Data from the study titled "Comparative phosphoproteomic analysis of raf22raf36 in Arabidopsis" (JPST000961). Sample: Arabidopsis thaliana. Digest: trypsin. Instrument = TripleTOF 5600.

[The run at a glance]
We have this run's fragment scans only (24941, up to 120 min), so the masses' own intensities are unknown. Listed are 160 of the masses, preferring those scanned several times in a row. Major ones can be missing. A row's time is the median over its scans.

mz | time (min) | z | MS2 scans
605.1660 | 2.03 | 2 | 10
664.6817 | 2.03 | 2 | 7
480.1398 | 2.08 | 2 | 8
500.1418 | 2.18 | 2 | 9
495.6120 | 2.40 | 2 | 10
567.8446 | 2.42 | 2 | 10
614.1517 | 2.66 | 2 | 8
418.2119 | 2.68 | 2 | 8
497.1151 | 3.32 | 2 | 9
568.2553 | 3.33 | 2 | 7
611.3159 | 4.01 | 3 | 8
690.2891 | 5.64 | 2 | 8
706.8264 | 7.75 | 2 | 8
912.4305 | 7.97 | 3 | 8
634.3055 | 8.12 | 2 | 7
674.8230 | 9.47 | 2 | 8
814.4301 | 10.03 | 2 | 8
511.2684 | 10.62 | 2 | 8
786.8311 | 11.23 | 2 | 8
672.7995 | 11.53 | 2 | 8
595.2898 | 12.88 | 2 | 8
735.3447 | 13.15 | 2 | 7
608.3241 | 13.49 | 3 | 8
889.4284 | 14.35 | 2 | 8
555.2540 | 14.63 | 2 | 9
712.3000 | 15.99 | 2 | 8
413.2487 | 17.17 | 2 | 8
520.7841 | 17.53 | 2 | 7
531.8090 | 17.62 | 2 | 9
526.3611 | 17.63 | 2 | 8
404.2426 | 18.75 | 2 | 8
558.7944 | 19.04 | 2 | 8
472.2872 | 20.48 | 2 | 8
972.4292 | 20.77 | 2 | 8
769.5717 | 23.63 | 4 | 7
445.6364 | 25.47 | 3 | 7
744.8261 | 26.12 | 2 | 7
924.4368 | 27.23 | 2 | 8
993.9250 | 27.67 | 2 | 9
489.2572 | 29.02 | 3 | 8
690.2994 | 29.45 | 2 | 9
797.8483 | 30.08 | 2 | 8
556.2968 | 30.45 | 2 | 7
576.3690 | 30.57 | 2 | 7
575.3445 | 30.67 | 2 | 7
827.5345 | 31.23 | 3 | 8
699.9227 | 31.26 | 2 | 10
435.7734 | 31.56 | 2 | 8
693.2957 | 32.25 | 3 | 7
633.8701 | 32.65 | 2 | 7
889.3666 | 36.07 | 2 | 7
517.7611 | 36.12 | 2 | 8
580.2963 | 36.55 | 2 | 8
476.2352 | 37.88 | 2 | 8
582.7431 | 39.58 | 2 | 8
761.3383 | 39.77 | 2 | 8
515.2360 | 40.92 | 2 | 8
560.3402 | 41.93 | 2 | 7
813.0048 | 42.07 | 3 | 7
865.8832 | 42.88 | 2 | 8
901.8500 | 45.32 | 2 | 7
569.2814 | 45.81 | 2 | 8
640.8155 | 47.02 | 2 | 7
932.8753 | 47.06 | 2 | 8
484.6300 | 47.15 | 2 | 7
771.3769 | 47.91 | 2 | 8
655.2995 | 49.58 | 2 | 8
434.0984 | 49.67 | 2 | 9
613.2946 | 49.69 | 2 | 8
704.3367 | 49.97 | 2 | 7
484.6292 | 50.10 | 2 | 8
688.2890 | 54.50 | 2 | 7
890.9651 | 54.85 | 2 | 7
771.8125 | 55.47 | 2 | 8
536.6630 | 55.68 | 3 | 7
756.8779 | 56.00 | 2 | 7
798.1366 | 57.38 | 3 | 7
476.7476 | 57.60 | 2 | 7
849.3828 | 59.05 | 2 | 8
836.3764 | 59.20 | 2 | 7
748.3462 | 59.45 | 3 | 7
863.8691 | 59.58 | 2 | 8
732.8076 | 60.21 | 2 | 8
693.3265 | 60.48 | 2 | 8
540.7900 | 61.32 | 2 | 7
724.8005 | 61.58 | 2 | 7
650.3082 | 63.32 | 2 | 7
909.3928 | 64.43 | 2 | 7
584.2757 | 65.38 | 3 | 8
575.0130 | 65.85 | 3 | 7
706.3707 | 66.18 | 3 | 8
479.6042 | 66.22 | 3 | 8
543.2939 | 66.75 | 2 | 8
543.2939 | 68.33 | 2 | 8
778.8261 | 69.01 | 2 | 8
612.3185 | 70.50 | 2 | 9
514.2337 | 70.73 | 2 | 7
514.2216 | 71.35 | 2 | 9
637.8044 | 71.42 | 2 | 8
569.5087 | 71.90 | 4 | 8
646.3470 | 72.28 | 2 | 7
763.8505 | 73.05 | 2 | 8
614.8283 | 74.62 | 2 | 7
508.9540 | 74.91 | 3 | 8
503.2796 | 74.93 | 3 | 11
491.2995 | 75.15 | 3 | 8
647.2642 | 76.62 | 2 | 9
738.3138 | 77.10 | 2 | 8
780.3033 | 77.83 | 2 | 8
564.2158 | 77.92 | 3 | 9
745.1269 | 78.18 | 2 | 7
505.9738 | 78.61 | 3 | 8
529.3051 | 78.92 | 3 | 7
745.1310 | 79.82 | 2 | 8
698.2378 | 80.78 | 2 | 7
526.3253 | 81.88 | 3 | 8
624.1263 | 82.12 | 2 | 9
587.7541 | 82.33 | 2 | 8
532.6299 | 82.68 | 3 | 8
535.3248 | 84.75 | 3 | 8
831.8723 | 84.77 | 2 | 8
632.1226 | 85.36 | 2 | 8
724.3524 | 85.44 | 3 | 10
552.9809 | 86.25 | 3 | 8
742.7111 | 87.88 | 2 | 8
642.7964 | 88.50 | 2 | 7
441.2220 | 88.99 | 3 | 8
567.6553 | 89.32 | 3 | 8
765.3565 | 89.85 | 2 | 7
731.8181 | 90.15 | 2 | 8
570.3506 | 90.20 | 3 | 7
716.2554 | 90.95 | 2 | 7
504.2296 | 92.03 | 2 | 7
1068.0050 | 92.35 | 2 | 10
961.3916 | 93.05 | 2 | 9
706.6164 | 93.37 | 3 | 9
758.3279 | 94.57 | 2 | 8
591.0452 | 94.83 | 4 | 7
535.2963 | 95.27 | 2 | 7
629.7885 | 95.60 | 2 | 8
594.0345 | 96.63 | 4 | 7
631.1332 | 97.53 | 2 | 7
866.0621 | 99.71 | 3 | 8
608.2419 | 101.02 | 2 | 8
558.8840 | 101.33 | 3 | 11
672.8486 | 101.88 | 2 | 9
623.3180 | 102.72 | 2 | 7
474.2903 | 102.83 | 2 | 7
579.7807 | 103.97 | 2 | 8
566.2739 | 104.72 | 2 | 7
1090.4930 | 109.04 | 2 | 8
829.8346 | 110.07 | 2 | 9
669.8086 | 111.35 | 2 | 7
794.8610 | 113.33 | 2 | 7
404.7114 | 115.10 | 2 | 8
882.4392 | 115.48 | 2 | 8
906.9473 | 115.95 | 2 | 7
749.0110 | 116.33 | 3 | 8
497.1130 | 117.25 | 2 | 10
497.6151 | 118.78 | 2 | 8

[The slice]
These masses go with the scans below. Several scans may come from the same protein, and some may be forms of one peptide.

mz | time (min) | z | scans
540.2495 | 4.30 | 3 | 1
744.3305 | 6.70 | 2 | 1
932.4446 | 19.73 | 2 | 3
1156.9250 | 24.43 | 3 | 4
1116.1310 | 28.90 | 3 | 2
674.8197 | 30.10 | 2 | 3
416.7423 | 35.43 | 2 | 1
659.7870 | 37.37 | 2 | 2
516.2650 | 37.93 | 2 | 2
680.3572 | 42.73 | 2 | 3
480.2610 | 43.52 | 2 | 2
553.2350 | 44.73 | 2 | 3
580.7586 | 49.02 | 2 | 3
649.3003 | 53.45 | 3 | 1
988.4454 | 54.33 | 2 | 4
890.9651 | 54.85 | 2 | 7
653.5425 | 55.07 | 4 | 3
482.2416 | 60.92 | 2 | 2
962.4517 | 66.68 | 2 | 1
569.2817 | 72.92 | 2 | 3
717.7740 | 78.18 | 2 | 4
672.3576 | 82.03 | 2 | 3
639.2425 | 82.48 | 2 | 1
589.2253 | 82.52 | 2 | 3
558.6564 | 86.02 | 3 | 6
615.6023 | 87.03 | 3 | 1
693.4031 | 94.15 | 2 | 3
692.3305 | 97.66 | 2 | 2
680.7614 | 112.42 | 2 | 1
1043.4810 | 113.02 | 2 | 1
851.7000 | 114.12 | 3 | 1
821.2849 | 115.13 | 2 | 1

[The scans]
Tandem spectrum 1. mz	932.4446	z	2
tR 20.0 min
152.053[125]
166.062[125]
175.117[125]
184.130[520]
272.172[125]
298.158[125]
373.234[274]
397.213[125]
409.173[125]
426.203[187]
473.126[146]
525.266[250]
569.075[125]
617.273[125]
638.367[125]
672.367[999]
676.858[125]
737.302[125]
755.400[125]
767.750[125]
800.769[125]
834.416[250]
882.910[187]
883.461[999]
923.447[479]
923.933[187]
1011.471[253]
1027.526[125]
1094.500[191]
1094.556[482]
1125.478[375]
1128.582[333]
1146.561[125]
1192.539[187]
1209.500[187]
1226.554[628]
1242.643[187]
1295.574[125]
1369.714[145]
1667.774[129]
Candidate: VPEAQITNSAT(ph)PTTTPR [probable]
Protein: SAP domain-containing protein (AXX17_At4g45060, A0A178V0X9)
Marked peaks: {"175.117": "y1", "272.172": "y2", "397.213": "b4", "426.203": "int PEAQ", "525.266": "b5", "672.367": "y6", "755.400": "y7-H3PO4", "882.910": "y16 2+", "883.461": "precursor-H3PO4 2+", "923.447": "precursor-H2O 2+", "923.933": "precursor-NH3 2+", "1011.471": "y9", "1027.526": "y10-H3PO4", "1094.556": "b11-H3PO4", "1125.478": "y10", "1128.582": "y11-H3PO4", "1192.539": "b11", "1209.500": "y11-NH3", "1226.554": "y11", "1369.714": "y13-H3PO4", "1667.774": "y15"}

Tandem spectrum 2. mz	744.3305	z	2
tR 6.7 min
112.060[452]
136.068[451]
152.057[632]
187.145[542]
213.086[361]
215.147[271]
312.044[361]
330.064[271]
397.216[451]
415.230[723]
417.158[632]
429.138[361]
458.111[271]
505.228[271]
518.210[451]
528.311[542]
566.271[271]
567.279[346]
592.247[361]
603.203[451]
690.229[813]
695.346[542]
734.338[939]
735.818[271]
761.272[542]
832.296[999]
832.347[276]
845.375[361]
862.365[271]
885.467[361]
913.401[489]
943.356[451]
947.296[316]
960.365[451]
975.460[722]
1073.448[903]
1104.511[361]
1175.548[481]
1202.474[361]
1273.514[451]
Candidate: ITAELQAASSSDS(ph)K [likely] or ITAELQAASSS(ph)DSK [unlikely]
Same sequence; the site is what is uncertain.
Protein: Beta carbonic anhydrase 2, chloroplastic (BCA2, P42737)
Marked peaks, assuming the first: {"187.145": "a2", "429.138": "y3", "505.228": "y5-H3PO4", "528.311": "b5", "592.247": "y6-H3PO4", "603.203": "y5", "690.229": "y6", "695.346": "precursor-H3PO4 2+", "734.338": "y8-H3PO4", "735.818": "precursor-NH3 2+", "761.272": "y7", "832.296": "y8", "885.467": "b9", "943.356": "y9-NH3", "960.365": "y9", "975.460": "y10-H3PO4", "1073.448": "y10", "1104.511": "y11-H3PO4", "1175.548": "y12-H3PO4", "1202.474": "y11", "1273.514": "y12"}

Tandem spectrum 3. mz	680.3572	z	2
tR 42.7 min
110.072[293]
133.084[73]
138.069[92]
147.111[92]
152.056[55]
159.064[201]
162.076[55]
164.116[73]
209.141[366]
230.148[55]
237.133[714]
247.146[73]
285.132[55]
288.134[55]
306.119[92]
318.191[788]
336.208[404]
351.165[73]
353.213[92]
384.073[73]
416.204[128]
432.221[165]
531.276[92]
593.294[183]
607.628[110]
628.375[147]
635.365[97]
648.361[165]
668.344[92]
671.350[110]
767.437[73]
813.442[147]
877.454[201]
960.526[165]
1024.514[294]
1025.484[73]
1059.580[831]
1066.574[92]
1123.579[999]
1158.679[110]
Candidate: HVVFGQVIEGM(ox)K [confident]
Protein: Peptidyl-prolyl cis-trans isomerase CYP20-3, chloroplastic (CYP20-3, P34791)
Marked peaks: {"110.072": "imm(H)", "147.111": "y1", "209.141": "a2", "230.148": "y2-CH4SO", "237.133": "b2", "318.191": "b3-H2O", "336.208": "b3", "351.165": "y3", "432.221": "int VFGQ", "593.294": "y5", "648.361": "precursor-CH4SO 2+", "668.344": "b6", "671.350": "precursor-H2O 2+", "813.442": "y8-CH4SO", "877.454": "y8", "1024.514": "y9", "1059.580": "y10-CH4SO", "1066.574": "b10", "1123.579": "y10"}

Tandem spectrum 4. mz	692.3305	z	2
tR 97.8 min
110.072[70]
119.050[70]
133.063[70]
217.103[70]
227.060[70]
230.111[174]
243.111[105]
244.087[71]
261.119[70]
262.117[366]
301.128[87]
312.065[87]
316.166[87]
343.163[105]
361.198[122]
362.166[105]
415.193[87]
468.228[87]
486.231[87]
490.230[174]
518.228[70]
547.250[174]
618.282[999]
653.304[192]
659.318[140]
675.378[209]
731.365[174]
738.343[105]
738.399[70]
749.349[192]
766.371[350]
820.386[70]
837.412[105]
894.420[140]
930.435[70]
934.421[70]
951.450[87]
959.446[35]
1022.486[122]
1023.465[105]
Candidate: FNVEYIAGGATQN [confident]
Protein: Adenosine kinase 2 (ADK2, Q9LZG0) (or a close relative)
Marked peaks: {"133.063": "y1", "230.111": "int TQ", "261.119": "y2", "262.117": "b2", "362.166": "y3", "415.193": "y4-H2O", "490.230": "b4", "547.250": "y6", "618.282": "y7", "653.304": "b5", "731.365": "y8", "749.349": "b6-NH3", "766.371": "b6", "820.386": "b7-NH3", "837.412": "b7", "894.420": "b8", "934.421": "b9-NH3", "951.450": "b9", "1022.486": "b10", "1023.465": "y10"}

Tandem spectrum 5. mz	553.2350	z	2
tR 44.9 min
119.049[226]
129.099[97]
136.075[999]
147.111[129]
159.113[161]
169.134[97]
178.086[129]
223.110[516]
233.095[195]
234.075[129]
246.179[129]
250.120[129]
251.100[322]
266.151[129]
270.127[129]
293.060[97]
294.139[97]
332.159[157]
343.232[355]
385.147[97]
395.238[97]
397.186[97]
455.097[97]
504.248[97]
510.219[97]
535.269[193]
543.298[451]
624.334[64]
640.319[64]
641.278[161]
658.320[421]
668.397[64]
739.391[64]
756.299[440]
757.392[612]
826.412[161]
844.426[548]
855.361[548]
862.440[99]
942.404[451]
Candidate: YSVDMS(ph)PVK [confident]
Protein: Probable pre-mRNA-splicing factor ATP-dependent RNA helicase DEAH5 (At3g26560, Q38953)
Marked peaks: {"136.075": "imm(Y)", "147.111": "y1", "223.110": "a2", "233.095": "b2-H2O", "246.179": "y2", "251.100": "b2", "332.159": "b3-H2O", "343.232": "y3", "504.248": "precursor-H3PO4 2+", "543.298": "y5-H3PO4", "641.278": "y5", "658.320": "y6-H3PO4", "756.299": "y6", "757.392": "y7-H3PO4", "844.426": "y8-H3PO4", "855.361": "y7", "942.404": "y8"}

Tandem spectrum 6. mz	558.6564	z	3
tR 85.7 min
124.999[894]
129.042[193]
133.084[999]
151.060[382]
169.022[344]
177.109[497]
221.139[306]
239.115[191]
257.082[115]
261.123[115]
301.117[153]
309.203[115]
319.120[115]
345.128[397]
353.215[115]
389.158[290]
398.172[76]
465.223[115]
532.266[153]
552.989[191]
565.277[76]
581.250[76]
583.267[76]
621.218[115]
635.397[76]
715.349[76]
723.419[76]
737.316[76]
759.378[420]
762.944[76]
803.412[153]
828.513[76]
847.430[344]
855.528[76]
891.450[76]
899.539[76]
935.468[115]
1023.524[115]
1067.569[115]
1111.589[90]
Candidate: no confident match

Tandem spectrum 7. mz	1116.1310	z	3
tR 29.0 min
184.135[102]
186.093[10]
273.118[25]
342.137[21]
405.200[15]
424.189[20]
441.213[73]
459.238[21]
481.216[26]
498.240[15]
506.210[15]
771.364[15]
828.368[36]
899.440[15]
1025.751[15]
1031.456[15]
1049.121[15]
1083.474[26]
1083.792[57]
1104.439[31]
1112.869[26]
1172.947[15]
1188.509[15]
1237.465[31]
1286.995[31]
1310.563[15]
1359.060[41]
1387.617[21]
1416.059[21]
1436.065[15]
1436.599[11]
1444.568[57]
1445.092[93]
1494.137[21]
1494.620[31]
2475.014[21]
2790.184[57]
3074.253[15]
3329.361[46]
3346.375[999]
Candidate: SNASVGNGSVEDANTDASEVSKDDAGPAS(ph)EEEK [likely] or SNASVGNGSVEDANTDASEVS(ph)KDDAGPASEEEK [unlikely]
Same sequence; the site is what is uncertain.
Protein: WPP domain-containing protein 2 (WPP2, Q9C500), if the peptide is right
Marked peaks, assuming the first: {"273.118": "b3", "342.137": "b4-H2O", "405.200": "y3", "441.213": "b5-H2O", "498.240": "b6-H2O", "771.364": "y7-H3PO4", "828.368": "y8-H3PO4", "1083.474": "precursor-H3PO4 3+", "1172.947": "y22 2+", "1188.509": "b13", "1237.465": "y23 2+", "1359.060": "y26 2+", "1416.059": "y27 2+", "1436.065": "y28-NH3 2+", "1444.568": "y28 2+", "1494.137": "y29 2+", "2790.184": "y28-H3PO4", "3074.253": "y30", "3346.375": "precursor"}

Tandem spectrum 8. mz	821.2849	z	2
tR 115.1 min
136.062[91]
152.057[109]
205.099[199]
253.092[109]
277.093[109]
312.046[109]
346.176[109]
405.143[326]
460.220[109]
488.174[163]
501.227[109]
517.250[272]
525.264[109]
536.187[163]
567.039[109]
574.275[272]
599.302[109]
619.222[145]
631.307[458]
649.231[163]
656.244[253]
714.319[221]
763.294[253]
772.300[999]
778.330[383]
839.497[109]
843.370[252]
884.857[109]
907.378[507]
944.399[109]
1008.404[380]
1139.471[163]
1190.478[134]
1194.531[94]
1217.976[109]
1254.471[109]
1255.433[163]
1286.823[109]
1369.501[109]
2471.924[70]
Candidate: S(ph)YGDMTEM(ox)GGGGGGGGR [confident]
Protein: Putative clathrin assembly protein At2g25430 (At2g25430, Q8LF20)
Marked peaks: {"405.143": "b4-H3PO4", "460.220": "y6", "517.250": "y7", "536.187": "b5-H3PO4", "574.275": "y8", "619.222": "y14-NH3 2+", "656.244": "y15 2+", "772.300": "precursor-H3PO4 2+", "778.330": "y10", "843.370": "y11-CH4SO", "907.378": "y11", "1008.404": "y12", "1139.471": "y13", "1254.471": "y14", "1255.433": "b14-H3PO4", "1369.501": "b16-H3PO4"}

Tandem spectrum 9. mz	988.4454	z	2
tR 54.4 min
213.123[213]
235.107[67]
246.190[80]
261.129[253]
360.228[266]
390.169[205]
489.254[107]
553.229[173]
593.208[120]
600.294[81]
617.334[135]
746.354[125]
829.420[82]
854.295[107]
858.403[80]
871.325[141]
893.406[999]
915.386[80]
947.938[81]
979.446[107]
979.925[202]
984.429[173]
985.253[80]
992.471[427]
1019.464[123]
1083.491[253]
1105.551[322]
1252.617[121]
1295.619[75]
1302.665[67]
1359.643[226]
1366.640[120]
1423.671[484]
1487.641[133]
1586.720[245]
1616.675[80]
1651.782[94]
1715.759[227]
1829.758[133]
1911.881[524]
Candidate: LM(ox)EYGNMLVM(diox)EQENVK [possible] or LM(ox)EYGNM(diox)LVMEQENVK [possible]
Same sequence; the site is what is uncertain.
Protein: Ribulose bisphosphate carboxylase/oxygenase activase, chloroplastic (RCA, P10896)
Marked peaks, assuming the first: {"261.129": "b2", "360.228": "y3", "390.169": "b3", "553.229": "b4", "600.294": "y5-NH3", "617.334": "y5", "746.354": "y6", "979.446": "precursor-H2O 2+", "979.925": "precursor-NH3 2+", "1366.640": "y11", "1423.671": "y12", "1487.641": "b12", "1586.720": "y13", "1616.675": "b13", "1715.759": "y14", "1829.758": "b15"}

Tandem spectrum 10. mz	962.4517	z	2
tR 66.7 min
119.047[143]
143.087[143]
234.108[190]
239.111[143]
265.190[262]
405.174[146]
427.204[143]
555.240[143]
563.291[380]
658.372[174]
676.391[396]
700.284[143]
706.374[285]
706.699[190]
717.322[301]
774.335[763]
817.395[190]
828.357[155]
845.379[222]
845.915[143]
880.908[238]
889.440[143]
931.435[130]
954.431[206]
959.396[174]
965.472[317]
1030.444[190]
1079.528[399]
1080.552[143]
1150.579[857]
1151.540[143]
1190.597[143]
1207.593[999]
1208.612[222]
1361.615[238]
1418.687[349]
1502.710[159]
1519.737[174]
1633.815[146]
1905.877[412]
Candidate: HTGPGILSMANAGPNTNGSQ [confident]
Protein: Peptidyl-prolyl cis-trans isomerase CYP20-3, chloroplastic (CYP20-3, P34791)
Marked peaks: {"234.108": "y2", "239.111": "b2", "405.174": "y4", "563.291": "b6", "658.372": "b7-H2O", "676.391": "b7", "700.284": "y7-NH3", "717.322": "y7", "774.335": "y8", "817.395": "b17 2+", "828.357": "y9-NH3", "845.379": "y9", "845.915": "b18 2+", "880.908": "b19-NH3 2+", "965.472": "b10", "1030.444": "y11", "1079.528": "b11", "1150.579": "b12", "1207.593": "b13", "1361.615": "y14", "1418.687": "b15", "1502.710": "b16-NH3", "1519.737": "b16"}

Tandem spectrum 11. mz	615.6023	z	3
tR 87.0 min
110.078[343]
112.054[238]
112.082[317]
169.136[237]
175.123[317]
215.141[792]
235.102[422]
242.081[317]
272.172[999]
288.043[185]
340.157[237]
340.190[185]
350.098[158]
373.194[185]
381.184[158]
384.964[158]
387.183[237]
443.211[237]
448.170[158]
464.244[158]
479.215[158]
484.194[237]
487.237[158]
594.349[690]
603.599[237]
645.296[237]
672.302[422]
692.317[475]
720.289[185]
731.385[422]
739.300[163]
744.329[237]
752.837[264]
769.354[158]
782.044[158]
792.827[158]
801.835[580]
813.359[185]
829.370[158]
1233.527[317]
Candidate: EIDGSGSQNQHPVGS(ph)PR [probable]
Protein: hypothetical protein (AT9943_LOCUS19176, A0A7G2FEQ1)
Marked peaks: {"215.141": "a2", "272.172": "y2", "479.215": "y8 2+", "672.302": "y12 2+", "692.317": "y6", "731.385": "y7-H3PO4", "744.329": "y14 2+", "752.837": "y15-H3PO4 2+", "792.827": "y15-H2O 2+", "801.835": "y15 2+", "829.370": "y7", "1233.527": "b12-NH3"}

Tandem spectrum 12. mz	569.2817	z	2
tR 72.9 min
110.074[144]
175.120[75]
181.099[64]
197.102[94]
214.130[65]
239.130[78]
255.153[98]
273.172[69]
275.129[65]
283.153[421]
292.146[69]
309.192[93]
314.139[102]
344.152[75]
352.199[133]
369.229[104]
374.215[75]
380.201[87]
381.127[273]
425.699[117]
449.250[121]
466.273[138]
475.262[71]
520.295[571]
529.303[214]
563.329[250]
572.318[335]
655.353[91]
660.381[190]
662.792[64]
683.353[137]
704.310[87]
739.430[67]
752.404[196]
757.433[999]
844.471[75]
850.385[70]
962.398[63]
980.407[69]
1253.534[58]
Candidate: GRS(ph)PPPPPPR [confident]
Protein: Serine/arginine-rich SC35-like splicing factor SCL30 (SCL30, Q8L3X8)
Marked peaks: {"175.120": "y1", "197.102": "b2-NH3", "214.130": "b2", "239.130": "b5-H3PO4 2+", "283.153": "b3-H3PO4", "352.199": "y3-NH3", "369.229": "y3", "380.201": "b4-H3PO4", "381.127": "b3", "449.250": "y4-NH3", "466.273": "y4", "520.295": "precursor-H3PO4 2+", "563.329": "y5", "660.381": "y6", "757.433": "y7"}

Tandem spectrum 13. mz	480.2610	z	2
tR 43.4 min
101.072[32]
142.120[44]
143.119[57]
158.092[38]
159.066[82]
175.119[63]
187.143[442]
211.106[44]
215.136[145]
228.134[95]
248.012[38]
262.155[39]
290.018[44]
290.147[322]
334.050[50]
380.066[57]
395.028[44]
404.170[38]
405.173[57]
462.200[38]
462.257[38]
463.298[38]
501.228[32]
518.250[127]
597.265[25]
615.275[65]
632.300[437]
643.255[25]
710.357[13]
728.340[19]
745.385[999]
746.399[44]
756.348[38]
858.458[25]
Candidate: TIINLDDR [confident]
Protein: Sedoheptulose-1,7-bisphosphatase, chloroplastic (At3g55800, P46283)
Marked peaks: {"158.092": "y1-NH3", "175.119": "y1", "187.143": "a2", "215.136": "b2", "228.134": "int IN", "290.147": "y2", "405.173": "y3", "501.228": "y4-NH3", "518.250": "y4", "615.275": "y5-NH3", "632.300": "y5", "745.385": "y6", "858.458": "y7"}

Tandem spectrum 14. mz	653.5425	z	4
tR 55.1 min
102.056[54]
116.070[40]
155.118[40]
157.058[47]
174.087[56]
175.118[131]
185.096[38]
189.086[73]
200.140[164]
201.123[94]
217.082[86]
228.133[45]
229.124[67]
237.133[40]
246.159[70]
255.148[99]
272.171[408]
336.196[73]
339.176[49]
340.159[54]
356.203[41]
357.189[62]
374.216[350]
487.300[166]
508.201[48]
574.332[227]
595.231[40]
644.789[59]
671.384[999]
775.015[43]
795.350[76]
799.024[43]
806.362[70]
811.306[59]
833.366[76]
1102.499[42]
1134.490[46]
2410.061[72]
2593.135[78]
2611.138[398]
Candidate: VQNLTDEM(ox)KINDDSDEPEAFER [possible]
Protein: Uncharacterized protein (C24_LOCUS709, A0A5S9T2I0), if the peptide is right
Marked peaks: {"102.056": "imm(E)", "175.118": "y1", "200.140": "a2", "228.133": "b2", "795.350": "y20 3+", "2611.138": "precursor"}

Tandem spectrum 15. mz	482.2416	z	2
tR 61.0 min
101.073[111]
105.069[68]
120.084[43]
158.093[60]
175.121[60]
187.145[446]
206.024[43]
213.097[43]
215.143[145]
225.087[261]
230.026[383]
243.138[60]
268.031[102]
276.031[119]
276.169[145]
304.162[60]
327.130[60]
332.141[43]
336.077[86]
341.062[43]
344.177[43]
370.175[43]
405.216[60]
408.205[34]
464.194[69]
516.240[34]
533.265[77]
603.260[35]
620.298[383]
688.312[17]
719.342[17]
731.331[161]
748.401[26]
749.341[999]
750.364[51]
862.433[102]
Candidate: TLESQETR [confident]
Protein: Peptidyl-prolyl cis-trans isomerase CYP20-3, chloroplastic (CYP20-3, P34791)
Marked peaks: {"158.093": "y1-NH3", "175.121": "y1", "187.145": "a2", "215.143": "b2", "276.169": "y2", "344.177": "b3", "405.216": "y3", "516.240": "y4-NH3", "533.265": "y4", "620.298": "y5", "688.312": "b6", "731.331": "y6-H2O", "749.341": "y6", "862.433": "y7"}

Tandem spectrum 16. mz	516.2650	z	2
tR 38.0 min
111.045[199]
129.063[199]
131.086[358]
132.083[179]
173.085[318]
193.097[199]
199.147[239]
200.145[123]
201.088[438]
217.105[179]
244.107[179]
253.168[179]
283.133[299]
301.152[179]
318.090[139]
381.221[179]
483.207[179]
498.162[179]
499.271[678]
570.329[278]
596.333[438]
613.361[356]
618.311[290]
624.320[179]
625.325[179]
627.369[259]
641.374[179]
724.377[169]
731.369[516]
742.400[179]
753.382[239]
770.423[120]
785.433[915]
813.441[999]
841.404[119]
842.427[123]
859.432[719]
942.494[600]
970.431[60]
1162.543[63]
Candidate: ATQLRGWEA [confident]
Protein: Glutamate dehydrogenase 2 (GDH2, Q38946)
Marked peaks: {"201.088": "y2-H2O", "301.152": "b3", "570.329": "b5", "618.311": "y5", "627.369": "b6", "813.441": "b7", "842.427": "y7-NH3", "859.432": "y7", "942.494": "b8"}

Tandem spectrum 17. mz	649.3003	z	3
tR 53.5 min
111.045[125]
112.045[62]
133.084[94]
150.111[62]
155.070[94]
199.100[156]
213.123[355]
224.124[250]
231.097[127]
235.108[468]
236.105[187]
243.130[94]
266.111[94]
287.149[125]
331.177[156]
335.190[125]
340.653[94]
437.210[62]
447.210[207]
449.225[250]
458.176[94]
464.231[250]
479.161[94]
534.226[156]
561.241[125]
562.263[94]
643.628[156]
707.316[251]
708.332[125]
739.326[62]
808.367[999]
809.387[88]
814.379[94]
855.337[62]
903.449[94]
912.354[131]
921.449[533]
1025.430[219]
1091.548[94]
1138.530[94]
Candidate: TKDS(ph)PVM(ox)GLLTEENTSK [likely] or T(ph)KDSPVM(ox)GLLTEENTSK [unlikely]
Same sequence; the site is what is uncertain.
Protein: DNA ligase (At4g08310, Q9SUE9)
Marked peaks, assuming the first: {"213.123": "b2-NH3", "231.097": "int TE", "335.190": "y3", "464.231": "b9-H3PO4 2+", "561.241": "y5-NH3", "643.628": "precursor-NH3 3+", "707.316": "y6", "808.367": "y7", "814.379": "b8-H3PO4", "855.337": "b7", "903.449": "y8-H2O", "912.354": "b8", "921.449": "y8", "1025.430": "b9", "1091.548": "y10", "1138.530": "b10"}

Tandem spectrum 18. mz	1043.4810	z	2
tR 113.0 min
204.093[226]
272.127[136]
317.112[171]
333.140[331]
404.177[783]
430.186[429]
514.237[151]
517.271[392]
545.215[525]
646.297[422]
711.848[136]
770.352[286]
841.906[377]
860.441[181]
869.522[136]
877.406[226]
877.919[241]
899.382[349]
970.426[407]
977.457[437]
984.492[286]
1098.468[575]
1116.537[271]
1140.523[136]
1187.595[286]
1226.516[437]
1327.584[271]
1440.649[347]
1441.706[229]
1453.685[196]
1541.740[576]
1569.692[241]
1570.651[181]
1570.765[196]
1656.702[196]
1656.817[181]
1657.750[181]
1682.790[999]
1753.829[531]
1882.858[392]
Candidate: NSDIDPQEAQQTLEIAEAN [confident]
Protein: ATP synthase epsilon chain, chloroplastic (atpE, P09468)
Marked peaks: {"317.112": "b3", "333.140": "y3", "404.177": "y4", "430.186": "b4", "517.271": "y5", "545.215": "b5", "646.297": "y6", "860.441": "y8", "899.382": "b8", "970.426": "b9", "1098.468": "b10", "1116.537": "y10", "1187.595": "y11", "1226.516": "b11", "1327.584": "b12", "1440.649": "b13", "1541.740": "y14", "1569.692": "b14", "1682.790": "b15", "1753.829": "b16", "1882.858": "b17"}

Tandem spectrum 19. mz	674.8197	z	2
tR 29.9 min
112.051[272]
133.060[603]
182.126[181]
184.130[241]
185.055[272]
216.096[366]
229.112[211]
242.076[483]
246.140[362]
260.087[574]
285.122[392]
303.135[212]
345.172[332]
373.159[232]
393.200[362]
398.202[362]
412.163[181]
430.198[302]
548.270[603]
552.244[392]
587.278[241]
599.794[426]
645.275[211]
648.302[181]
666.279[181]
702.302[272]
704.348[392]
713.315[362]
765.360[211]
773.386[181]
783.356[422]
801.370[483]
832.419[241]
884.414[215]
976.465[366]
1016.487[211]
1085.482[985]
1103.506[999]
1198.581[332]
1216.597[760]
Candidate: DSGIGSQGVTNSIN [confident]
Protein: NADP-dependent glyceraldehyde-3-phosphate dehydrogenase (ALDH11A3, Q1WIQ6)
Marked peaks: {"133.060": "y1", "185.055": "b2-H2O", "216.096": "int SQ", "242.076": "b3-H2O", "246.140": "y2", "260.087": "b3", "430.198": "b5", "548.270": "y5", "645.275": "b7", "702.302": "b8", "704.348": "y7", "783.356": "b9-H2O", "801.370": "b9", "832.419": "y8", "884.414": "b10-H2O", "976.465": "y10", "1085.482": "b12-H2O", "1103.506": "b12", "1198.581": "b13-H2O", "1216.597": "b13"}

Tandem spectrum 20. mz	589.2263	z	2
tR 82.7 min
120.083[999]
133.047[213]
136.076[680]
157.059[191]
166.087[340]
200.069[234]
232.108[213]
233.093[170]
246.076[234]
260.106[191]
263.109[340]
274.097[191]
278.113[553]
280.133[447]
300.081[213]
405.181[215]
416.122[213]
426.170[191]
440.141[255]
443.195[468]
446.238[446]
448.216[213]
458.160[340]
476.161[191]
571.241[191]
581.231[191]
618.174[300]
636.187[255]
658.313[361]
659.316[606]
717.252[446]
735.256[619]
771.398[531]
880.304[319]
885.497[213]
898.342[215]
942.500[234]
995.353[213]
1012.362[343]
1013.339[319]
Candidate: SDDGTC(cam)VYNF [confident]
Protein: Ribulose bisphosphate carboxylase/oxygenase activase, chloroplastic (RCA, P10896)
Marked peaks: {"120.083": "imm(F)", "136.076": "imm(Y)", "166.087": "y1", "260.106": "int C(cam)V", "278.113": "int YN", "280.133": "y2", "300.081": "b3-H2O", "426.170": "y3-NH3", "443.195": "y3", "458.160": "b5-H2O", "476.161": "b5", "618.174": "b6-H2O", "636.187": "b6", "717.252": "b7-H2O", "735.256": "b7", "880.304": "b8-H2O", "898.342": "b8", "995.353": "b9-NH3", "1012.362": "b9"}

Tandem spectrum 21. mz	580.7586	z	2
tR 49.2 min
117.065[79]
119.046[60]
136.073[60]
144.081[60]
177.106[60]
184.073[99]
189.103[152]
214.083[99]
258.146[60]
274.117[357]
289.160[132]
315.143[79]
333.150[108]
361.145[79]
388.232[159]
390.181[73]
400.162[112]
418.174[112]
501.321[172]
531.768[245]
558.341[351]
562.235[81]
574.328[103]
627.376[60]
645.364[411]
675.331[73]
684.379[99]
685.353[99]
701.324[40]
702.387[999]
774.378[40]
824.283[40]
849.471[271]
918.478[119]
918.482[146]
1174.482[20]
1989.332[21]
Candidate: SGS(ph)FGSGLVNR [probable]
Protein: AT4g22740/T12H17_130 (At4g22740, Q940N4)
Marked peaks: {"117.065": "a2", "214.083": "b3-H3PO4", "258.146": "int SGL", "289.160": "y2", "361.145": "b4-H3PO4", "388.232": "y3", "418.174": "b5-H3PO4", "501.321": "y4", "531.768": "precursor-H3PO4 2+", "558.341": "y5", "562.235": "b7-H3PO4", "645.364": "y6", "684.379": "y7-H2O", "685.353": "y7-NH3", "702.387": "y7", "774.378": "b9-H3PO4", "849.471": "y8", "918.478": "y9-H3PO4"}

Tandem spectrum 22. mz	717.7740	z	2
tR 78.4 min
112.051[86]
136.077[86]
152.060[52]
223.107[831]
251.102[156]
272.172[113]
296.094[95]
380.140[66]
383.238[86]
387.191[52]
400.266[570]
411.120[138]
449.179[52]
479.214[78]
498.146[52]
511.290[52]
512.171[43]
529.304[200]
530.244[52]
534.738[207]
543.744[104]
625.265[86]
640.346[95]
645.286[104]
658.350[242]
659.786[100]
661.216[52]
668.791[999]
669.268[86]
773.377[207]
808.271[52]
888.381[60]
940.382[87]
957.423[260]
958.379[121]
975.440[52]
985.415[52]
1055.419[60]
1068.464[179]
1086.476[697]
Candidate: SYES(ph)DDEEPRK [confident]
Protein: SH3 domain-containing protein (TASH3, F4IL68)
Marked peaks: {"136.077": "imm(Y)", "223.107": "a2", "251.102": "b2", "380.140": "b3", "383.238": "y3-NH3", "387.191": "y6 2+", "400.266": "y3", "479.214": "y8-H3PO4 2+", "529.304": "y4", "625.265": "y10-H3PO4 2+", "640.346": "y5-H2O", "658.350": "y5", "668.791": "precursor-H3PO4 2+", "773.377": "y6", "957.423": "y8-H3PO4", "1086.476": "y9-H3PO4"}

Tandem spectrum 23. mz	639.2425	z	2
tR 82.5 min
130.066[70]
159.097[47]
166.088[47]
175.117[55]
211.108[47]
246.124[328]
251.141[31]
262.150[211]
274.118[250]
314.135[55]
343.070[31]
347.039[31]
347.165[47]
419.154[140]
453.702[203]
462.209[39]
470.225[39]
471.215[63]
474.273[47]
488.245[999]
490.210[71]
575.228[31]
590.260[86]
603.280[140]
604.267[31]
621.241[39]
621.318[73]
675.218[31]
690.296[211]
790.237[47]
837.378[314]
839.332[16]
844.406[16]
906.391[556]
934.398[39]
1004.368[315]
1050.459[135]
Candidate: SWS(ph)FSDPESR [confident]
Protein: Uncharacterized protein (At3g13910, A0A1I9LQ26)
Marked peaks: {"175.117": "y1", "246.124": "a2", "262.150": "y2", "274.118": "b2", "314.135": "int PES", "453.702": "y8-H3PO4 2+", "471.215": "y4-NH3", "488.245": "y4", "490.210": "b4-H3PO4", "590.260": "precursor-H3PO4 2+", "603.280": "y5", "675.218": "b5", "690.296": "y6", "790.237": "b6", "837.378": "y7", "906.391": "y8-H3PO4", "1004.368": "y8"}

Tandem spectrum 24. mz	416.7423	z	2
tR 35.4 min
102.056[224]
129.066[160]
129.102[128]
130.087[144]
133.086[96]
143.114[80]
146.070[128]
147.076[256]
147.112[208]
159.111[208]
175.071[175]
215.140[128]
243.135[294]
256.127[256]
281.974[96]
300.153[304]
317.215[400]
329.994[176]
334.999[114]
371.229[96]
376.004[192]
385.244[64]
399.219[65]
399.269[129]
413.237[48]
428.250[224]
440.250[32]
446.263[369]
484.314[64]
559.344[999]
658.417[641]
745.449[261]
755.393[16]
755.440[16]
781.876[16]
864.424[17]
Candidate: SSVLEGLK [confident]
Protein: Glycine cleavage system H protein 3, mitochondrial (GDH3, Q9LQL0)
Marked peaks: {"102.056": "imm(E)", "129.102": "y1-H2O", "130.087": "y1-NH3", "147.076": "a2", "147.112": "y1", "175.071": "b2", "215.140": "int LE-CO", "243.135": "int LE", "256.127": "b3-H2O", "300.153": "int LEG", "317.215": "y3", "413.237": "int LEGL", "428.250": "y4-H2O", "446.263": "y4", "559.344": "y5", "658.417": "y6", "745.449": "y7"}

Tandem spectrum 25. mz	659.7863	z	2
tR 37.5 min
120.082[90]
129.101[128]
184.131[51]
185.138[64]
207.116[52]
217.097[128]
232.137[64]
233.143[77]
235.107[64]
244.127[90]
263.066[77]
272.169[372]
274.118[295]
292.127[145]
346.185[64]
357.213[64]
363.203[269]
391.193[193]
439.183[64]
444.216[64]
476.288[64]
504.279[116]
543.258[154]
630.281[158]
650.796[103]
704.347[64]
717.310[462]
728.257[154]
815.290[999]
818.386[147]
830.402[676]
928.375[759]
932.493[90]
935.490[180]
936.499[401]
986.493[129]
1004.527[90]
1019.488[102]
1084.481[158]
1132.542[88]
Candidate: FSGVLSSSDS(ph)PR [probable]
Protein: Autophagy-related protein 13a (ATG13A, Q9SCK0)
Marked peaks: {"120.082": "imm(F)", "207.116": "a2", "217.097": "b2-H2O", "235.107": "b2", "244.127": "int SGV", "272.169": "y2", "274.118": "b3-H2O", "292.127": "b3", "357.213": "int SGVL", "363.203": "a4", "391.193": "b4", "504.279": "b5", "543.258": "y5-H3PO4", "630.281": "y6-H3PO4", "717.310": "y7-H3PO4", "728.257": "y6", "815.290": "y7", "830.402": "y8-H3PO4", "928.375": "y8", "986.493": "y10-H3PO4", "1084.481": "y10"}

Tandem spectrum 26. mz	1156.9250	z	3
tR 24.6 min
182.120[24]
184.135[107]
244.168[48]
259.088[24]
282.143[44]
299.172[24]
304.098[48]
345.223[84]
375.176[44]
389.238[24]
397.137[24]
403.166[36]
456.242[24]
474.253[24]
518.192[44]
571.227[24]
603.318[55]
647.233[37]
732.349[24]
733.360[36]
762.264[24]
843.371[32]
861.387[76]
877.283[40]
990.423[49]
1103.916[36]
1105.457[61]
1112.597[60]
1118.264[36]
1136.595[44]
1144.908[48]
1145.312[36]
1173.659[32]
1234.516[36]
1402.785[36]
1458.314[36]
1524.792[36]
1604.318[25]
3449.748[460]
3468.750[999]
Candidate: no peptide assigned

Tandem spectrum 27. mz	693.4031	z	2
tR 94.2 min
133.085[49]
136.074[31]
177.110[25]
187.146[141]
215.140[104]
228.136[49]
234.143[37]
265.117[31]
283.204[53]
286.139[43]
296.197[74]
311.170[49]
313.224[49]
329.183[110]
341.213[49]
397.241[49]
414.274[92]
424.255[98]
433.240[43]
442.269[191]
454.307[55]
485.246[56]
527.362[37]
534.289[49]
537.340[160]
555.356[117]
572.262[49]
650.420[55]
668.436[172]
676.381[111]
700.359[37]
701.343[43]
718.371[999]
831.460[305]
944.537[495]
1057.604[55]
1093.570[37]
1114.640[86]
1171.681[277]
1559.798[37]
Candidate: TLGGILLPSTAQSK [confident]
Protein: 20 kDa chaperonin, chloroplastic (CPN20, O65282)
Marked peaks: {"187.146": "a2", "215.140": "b2", "228.136": "int LGG", "234.143": "y2", "286.139": "int PST", "311.170": "b4-H2O", "329.183": "b4", "414.274": "a5", "424.255": "b5-H2O", "433.240": "y4", "442.269": "b5", "534.289": "y5", "537.340": "b6-H2O", "555.356": "b6", "650.420": "b7-H2O", "668.436": "b7", "700.359": "y7-H2O", "701.343": "y7-NH3", "718.371": "y7", "831.460": "y8", "944.537": "y9", "1114.640": "y11", "1171.681": "y12"}

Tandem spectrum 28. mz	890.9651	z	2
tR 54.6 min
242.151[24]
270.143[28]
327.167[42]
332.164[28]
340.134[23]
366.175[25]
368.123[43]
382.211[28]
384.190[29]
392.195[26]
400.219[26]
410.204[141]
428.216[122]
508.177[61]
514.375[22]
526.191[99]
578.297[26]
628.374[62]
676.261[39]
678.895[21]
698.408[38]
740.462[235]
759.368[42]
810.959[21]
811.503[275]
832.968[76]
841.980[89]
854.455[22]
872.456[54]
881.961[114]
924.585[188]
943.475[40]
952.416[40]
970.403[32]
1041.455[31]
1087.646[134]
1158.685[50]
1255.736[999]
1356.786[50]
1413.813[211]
Candidate: S(ph)TVGTPAYIAPEILLR [likely] or ST(ph)VGTPAYIAPEILLR [unlikely]
Same sequence; the site is what is uncertain.
Protein: Serine/threonine-protein kinase SRK2D (SRK2D, Q39192)
Marked peaks, assuming the first: {"270.143": "b3-H3PO4", "327.167": "b4-H3PO4", "368.123": "b3", "428.216": "b5-H3PO4", "508.177": "b5-H2O", "514.375": "y4", "526.191": "b5", "628.374": "y11 2+", "676.261": "b7-H2O", "678.895": "y12 2+", "698.408": "y13-H2O 2+", "740.462": "y6", "759.368": "b8-H3PO4", "811.503": "y7", "841.980": "precursor-H3PO4 2+", "872.456": "b9-H3PO4", "881.961": "precursor-H2O 2+", "924.585": "y8", "943.475": "b10-H3PO4", "952.416": "b9-H2O", "1041.455": "b10", "1087.646": "y9", "1158.685": "y10", "1255.736": "y11", "1356.786": "y12", "1413.813": "y13"}

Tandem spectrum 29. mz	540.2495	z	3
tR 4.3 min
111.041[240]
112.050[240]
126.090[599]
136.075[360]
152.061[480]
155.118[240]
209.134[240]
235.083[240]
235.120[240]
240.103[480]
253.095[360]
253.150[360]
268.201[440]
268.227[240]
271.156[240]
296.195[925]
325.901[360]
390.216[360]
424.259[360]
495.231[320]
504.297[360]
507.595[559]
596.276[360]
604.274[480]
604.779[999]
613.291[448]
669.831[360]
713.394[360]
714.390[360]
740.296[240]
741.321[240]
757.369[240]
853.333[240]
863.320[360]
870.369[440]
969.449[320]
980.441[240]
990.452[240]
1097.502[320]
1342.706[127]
Candidate: S(ph)LIQQVNDNHQSR [confident]
Protein: Protein EARLY FLOWERING 4 (ELF4, O04211)
Marked peaks: {"253.095": "a2", "296.195": "b3-H3PO4", "390.216": "y3", "424.259": "b4-H3PO4", "507.595": "precursor-H3PO4 3+", "604.274": "y10-H2O 2+", "604.779": "y10-NH3 2+", "613.291": "y10 2+", "669.831": "y11 2+", "870.369": "y7", "969.449": "y8", "1097.502": "y9"}

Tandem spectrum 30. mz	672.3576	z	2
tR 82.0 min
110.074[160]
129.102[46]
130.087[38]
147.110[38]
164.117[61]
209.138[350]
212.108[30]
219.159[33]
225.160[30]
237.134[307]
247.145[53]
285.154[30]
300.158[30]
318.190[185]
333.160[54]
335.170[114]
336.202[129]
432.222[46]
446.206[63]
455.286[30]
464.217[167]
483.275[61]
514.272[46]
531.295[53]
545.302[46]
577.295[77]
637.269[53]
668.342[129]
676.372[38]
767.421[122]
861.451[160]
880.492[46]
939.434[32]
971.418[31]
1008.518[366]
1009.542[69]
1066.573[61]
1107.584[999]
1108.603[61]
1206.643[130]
Against scan 3, this peptide measures about 16.00 Da lighter. The peaks in common include that scan's b2, b3, b6, b10 and y1. Shifted by that mass: scan 3's y3 to 335.170, y5 to 577.295, y8 to 861.451, y9 to 1008.518, y10 to 1107.584.
Candidate: HVVFGQVIEGMK [confident]
Protein: Peptidyl-prolyl cis-trans isomerase CYP20-3, chloroplastic (CYP20-3, P34791)
Marked peaks: {"110.074": "imm(H)", "129.102": "y1-H2O", "130.087": "y1-NH3", "147.110": "y1", "209.138": "a2", "237.134": "b2", "247.145": "int VF", "285.154": "int GQV", "318.190": "b3-H2O", "335.170": "y3", "336.202": "b3", "432.222": "int VFGQ", "446.206": "y4-H2O", "464.217": "y4", "483.275": "b4", "545.302": "y10-H2O 2+", "577.295": "y5", "668.342": "b6", "676.372": "y6", "767.421": "b7", "861.451": "y8", "880.492": "b8", "1008.518": "y9", "1009.542": "b9", "1066.573": "b10", "1107.584": "y10", "1206.643": "y11"}

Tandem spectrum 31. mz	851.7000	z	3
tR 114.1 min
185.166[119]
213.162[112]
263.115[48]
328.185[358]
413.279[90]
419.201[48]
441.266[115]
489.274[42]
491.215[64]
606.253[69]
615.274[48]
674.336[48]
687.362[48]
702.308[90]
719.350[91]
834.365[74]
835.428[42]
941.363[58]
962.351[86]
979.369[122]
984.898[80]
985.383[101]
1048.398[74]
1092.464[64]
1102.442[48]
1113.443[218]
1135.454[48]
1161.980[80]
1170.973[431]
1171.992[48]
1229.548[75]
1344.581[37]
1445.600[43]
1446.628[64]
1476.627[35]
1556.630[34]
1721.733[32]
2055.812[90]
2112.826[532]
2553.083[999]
Candidate: VIDLGSSC(cam)FETDHLC(cam)SY(ph)VQSR [confident]
Protein: Ser-Thr protein kinase-like protein (Q9LSH3)
Marked peaks: {"185.166": "a2", "213.162": "b2", "328.185": "b3", "413.279": "a4", "441.266": "b4", "489.274": "y4", "606.253": "y9-H2O 2+", "615.274": "y9 2+", "941.363": "y14 2+", "962.351": "y7-NH3", "979.369": "y7", "984.898": "y15 2+", "1048.398": "y17-NH3 2+", "1092.464": "y8", "1113.443": "y18 2+", "1161.980": "y19-H2O 2+", "1170.973": "y19 2+", "1445.600": "y11", "1556.630": "y12-H2O", "1721.733": "y13", "2055.812": "y16", "2112.826": "y17", "2553.083": "precursor"}

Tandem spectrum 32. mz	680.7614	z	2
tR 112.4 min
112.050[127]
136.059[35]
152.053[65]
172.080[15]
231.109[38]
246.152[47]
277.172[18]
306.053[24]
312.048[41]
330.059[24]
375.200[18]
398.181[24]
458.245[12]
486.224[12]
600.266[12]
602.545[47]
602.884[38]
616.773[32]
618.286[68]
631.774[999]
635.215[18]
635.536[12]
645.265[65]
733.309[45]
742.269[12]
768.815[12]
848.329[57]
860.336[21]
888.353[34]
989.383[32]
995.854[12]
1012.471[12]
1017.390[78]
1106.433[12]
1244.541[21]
Candidate: (ac)-S(ph)FRDDNEEAR [confident]
Protein: Sugar transporter ERD6-like 6 (At1g75220, Q9FRL3)
Marked peaks: {"246.152": "y2", "375.200": "y3", "486.224": "y4-H2O", "600.266": "y5-H2O", "618.286": "y5", "631.774": "precursor-H3PO4 2+", "645.265": "b5-H3PO4", "733.309": "y6", "848.329": "y7", "888.353": "b7-H3PO4", "1017.390": "b8-H3PO4"}

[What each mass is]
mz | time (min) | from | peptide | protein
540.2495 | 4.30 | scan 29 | S(ph)LIQQVNDNHQSR | ELF4
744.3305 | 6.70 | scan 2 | ITAELQAASSSDS(ph)K (site uncertain) | BCA2
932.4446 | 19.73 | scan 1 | VPEAQITNSAT(ph)PTTTPR | SAP domain-containing protein (A0A178V0X9)
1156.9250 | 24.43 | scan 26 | no label | -
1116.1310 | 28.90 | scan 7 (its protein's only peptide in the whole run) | SNASVGNGSVEDANTDASEVSKDDAGPAS(ph)EEEK (uncertain) | WPP2, if the peptide is right (rests on one peptide)
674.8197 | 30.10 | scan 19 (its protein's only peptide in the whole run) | DSGIGSQGVTNSIN | ALDH11A3 (rests on one peptide)
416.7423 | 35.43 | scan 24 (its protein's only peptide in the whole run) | SSVLEGLK | GDH3 (rests on one peptide)
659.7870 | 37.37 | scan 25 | FSGVLSSSDS(ph)PR | ATG13A
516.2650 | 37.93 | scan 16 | ATQLRGWEA | GDH2
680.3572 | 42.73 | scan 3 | HVVFGQVIEGM(ox)K | CYP20-3
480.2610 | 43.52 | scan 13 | TIINLDDR | At3g55800
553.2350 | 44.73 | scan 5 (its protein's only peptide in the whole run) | YSVDMS(ph)PVK | At3g26560 (rests on one peptide)
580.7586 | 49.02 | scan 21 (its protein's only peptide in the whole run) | SGS(ph)FGSGLVNR | AT4g22740/T12H17_130 (Q940N4) (rests on one peptide)
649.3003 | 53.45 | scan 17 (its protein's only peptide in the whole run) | TKDS(ph)PVM(ox)GLLTEENTSK (site uncertain) | DNA ligase (Q9SUE9) (rests on one peptide)
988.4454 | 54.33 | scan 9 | LM(ox)EYGNMLVM(diox)EQENVK (site uncertain) | RCA
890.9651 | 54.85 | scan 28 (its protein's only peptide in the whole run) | S(ph)TVGTPAYIAPEILLR (site uncertain) | SRK2D (rests on one peptide)
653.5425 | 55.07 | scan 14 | VQNLTDEM(ox)KINDDSDEPEAFER (uncertain) | Uncharacterized protein (A0A5S9T2I0), if the peptide is right
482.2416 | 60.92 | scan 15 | TLESQETR | CYP20-3
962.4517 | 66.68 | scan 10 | HTGPGILSMANAGPNTNGSQ | CYP20-3
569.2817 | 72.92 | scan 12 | GRS(ph)PPPPPPR | SCL30
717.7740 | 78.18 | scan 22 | SYES(ph)DDEEPRK | TASH3
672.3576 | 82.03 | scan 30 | HVVFGQVIEGMK | CYP20-3
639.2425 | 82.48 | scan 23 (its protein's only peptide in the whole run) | SWS(ph)FSDPESR | Uncharacterized protein (A0A1I9LQ26) (rests on one peptide)
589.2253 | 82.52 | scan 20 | SDDGTC(cam)VYNF | RCA
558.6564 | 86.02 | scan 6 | no label | -
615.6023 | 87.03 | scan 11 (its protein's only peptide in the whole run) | EIDGSGSQNQHPVGS(ph)PR | hypothetical protein (A0A7G2FEQ1) (rests on one peptide)
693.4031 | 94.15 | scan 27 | TLGGILLPSTAQSK | CPN20
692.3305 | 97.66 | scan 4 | FNVEYIAGGATQN | ADK2 (or a close relative)
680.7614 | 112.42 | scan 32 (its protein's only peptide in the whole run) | (ac)-S(ph)FRDDNEEAR | At1g75220 (rests on one peptide)
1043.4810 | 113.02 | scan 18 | NSDIDPQEAQQTLEIAEAN | atpE
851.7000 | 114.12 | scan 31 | VIDLGSSC(cam)FETDHLC(cam)SY(ph)VQSR | Ser-Thr protein kinase-like protein (Q9LSH3)
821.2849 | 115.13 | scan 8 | S(ph)YGDMTEM(ox)GGGGGGGGR | At2g25430

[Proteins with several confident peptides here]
- Scans 3, 10, 15 and 30: 3 peptides of Peptidyl-prolyl cis-trans isomerase CYP20-3, chloroplastic (CYP20-3, P34791). These scans cover residues 183-202, 217-228 and 232-239 of its 260 residues.
- Scans 9 and 20: 2 peptides of Ribulose bisphosphate carboxylase/oxygenase activase, chloroplastic (RCA, P10896). These scans cover residues 393-408 and 465-474 of its 474 residues.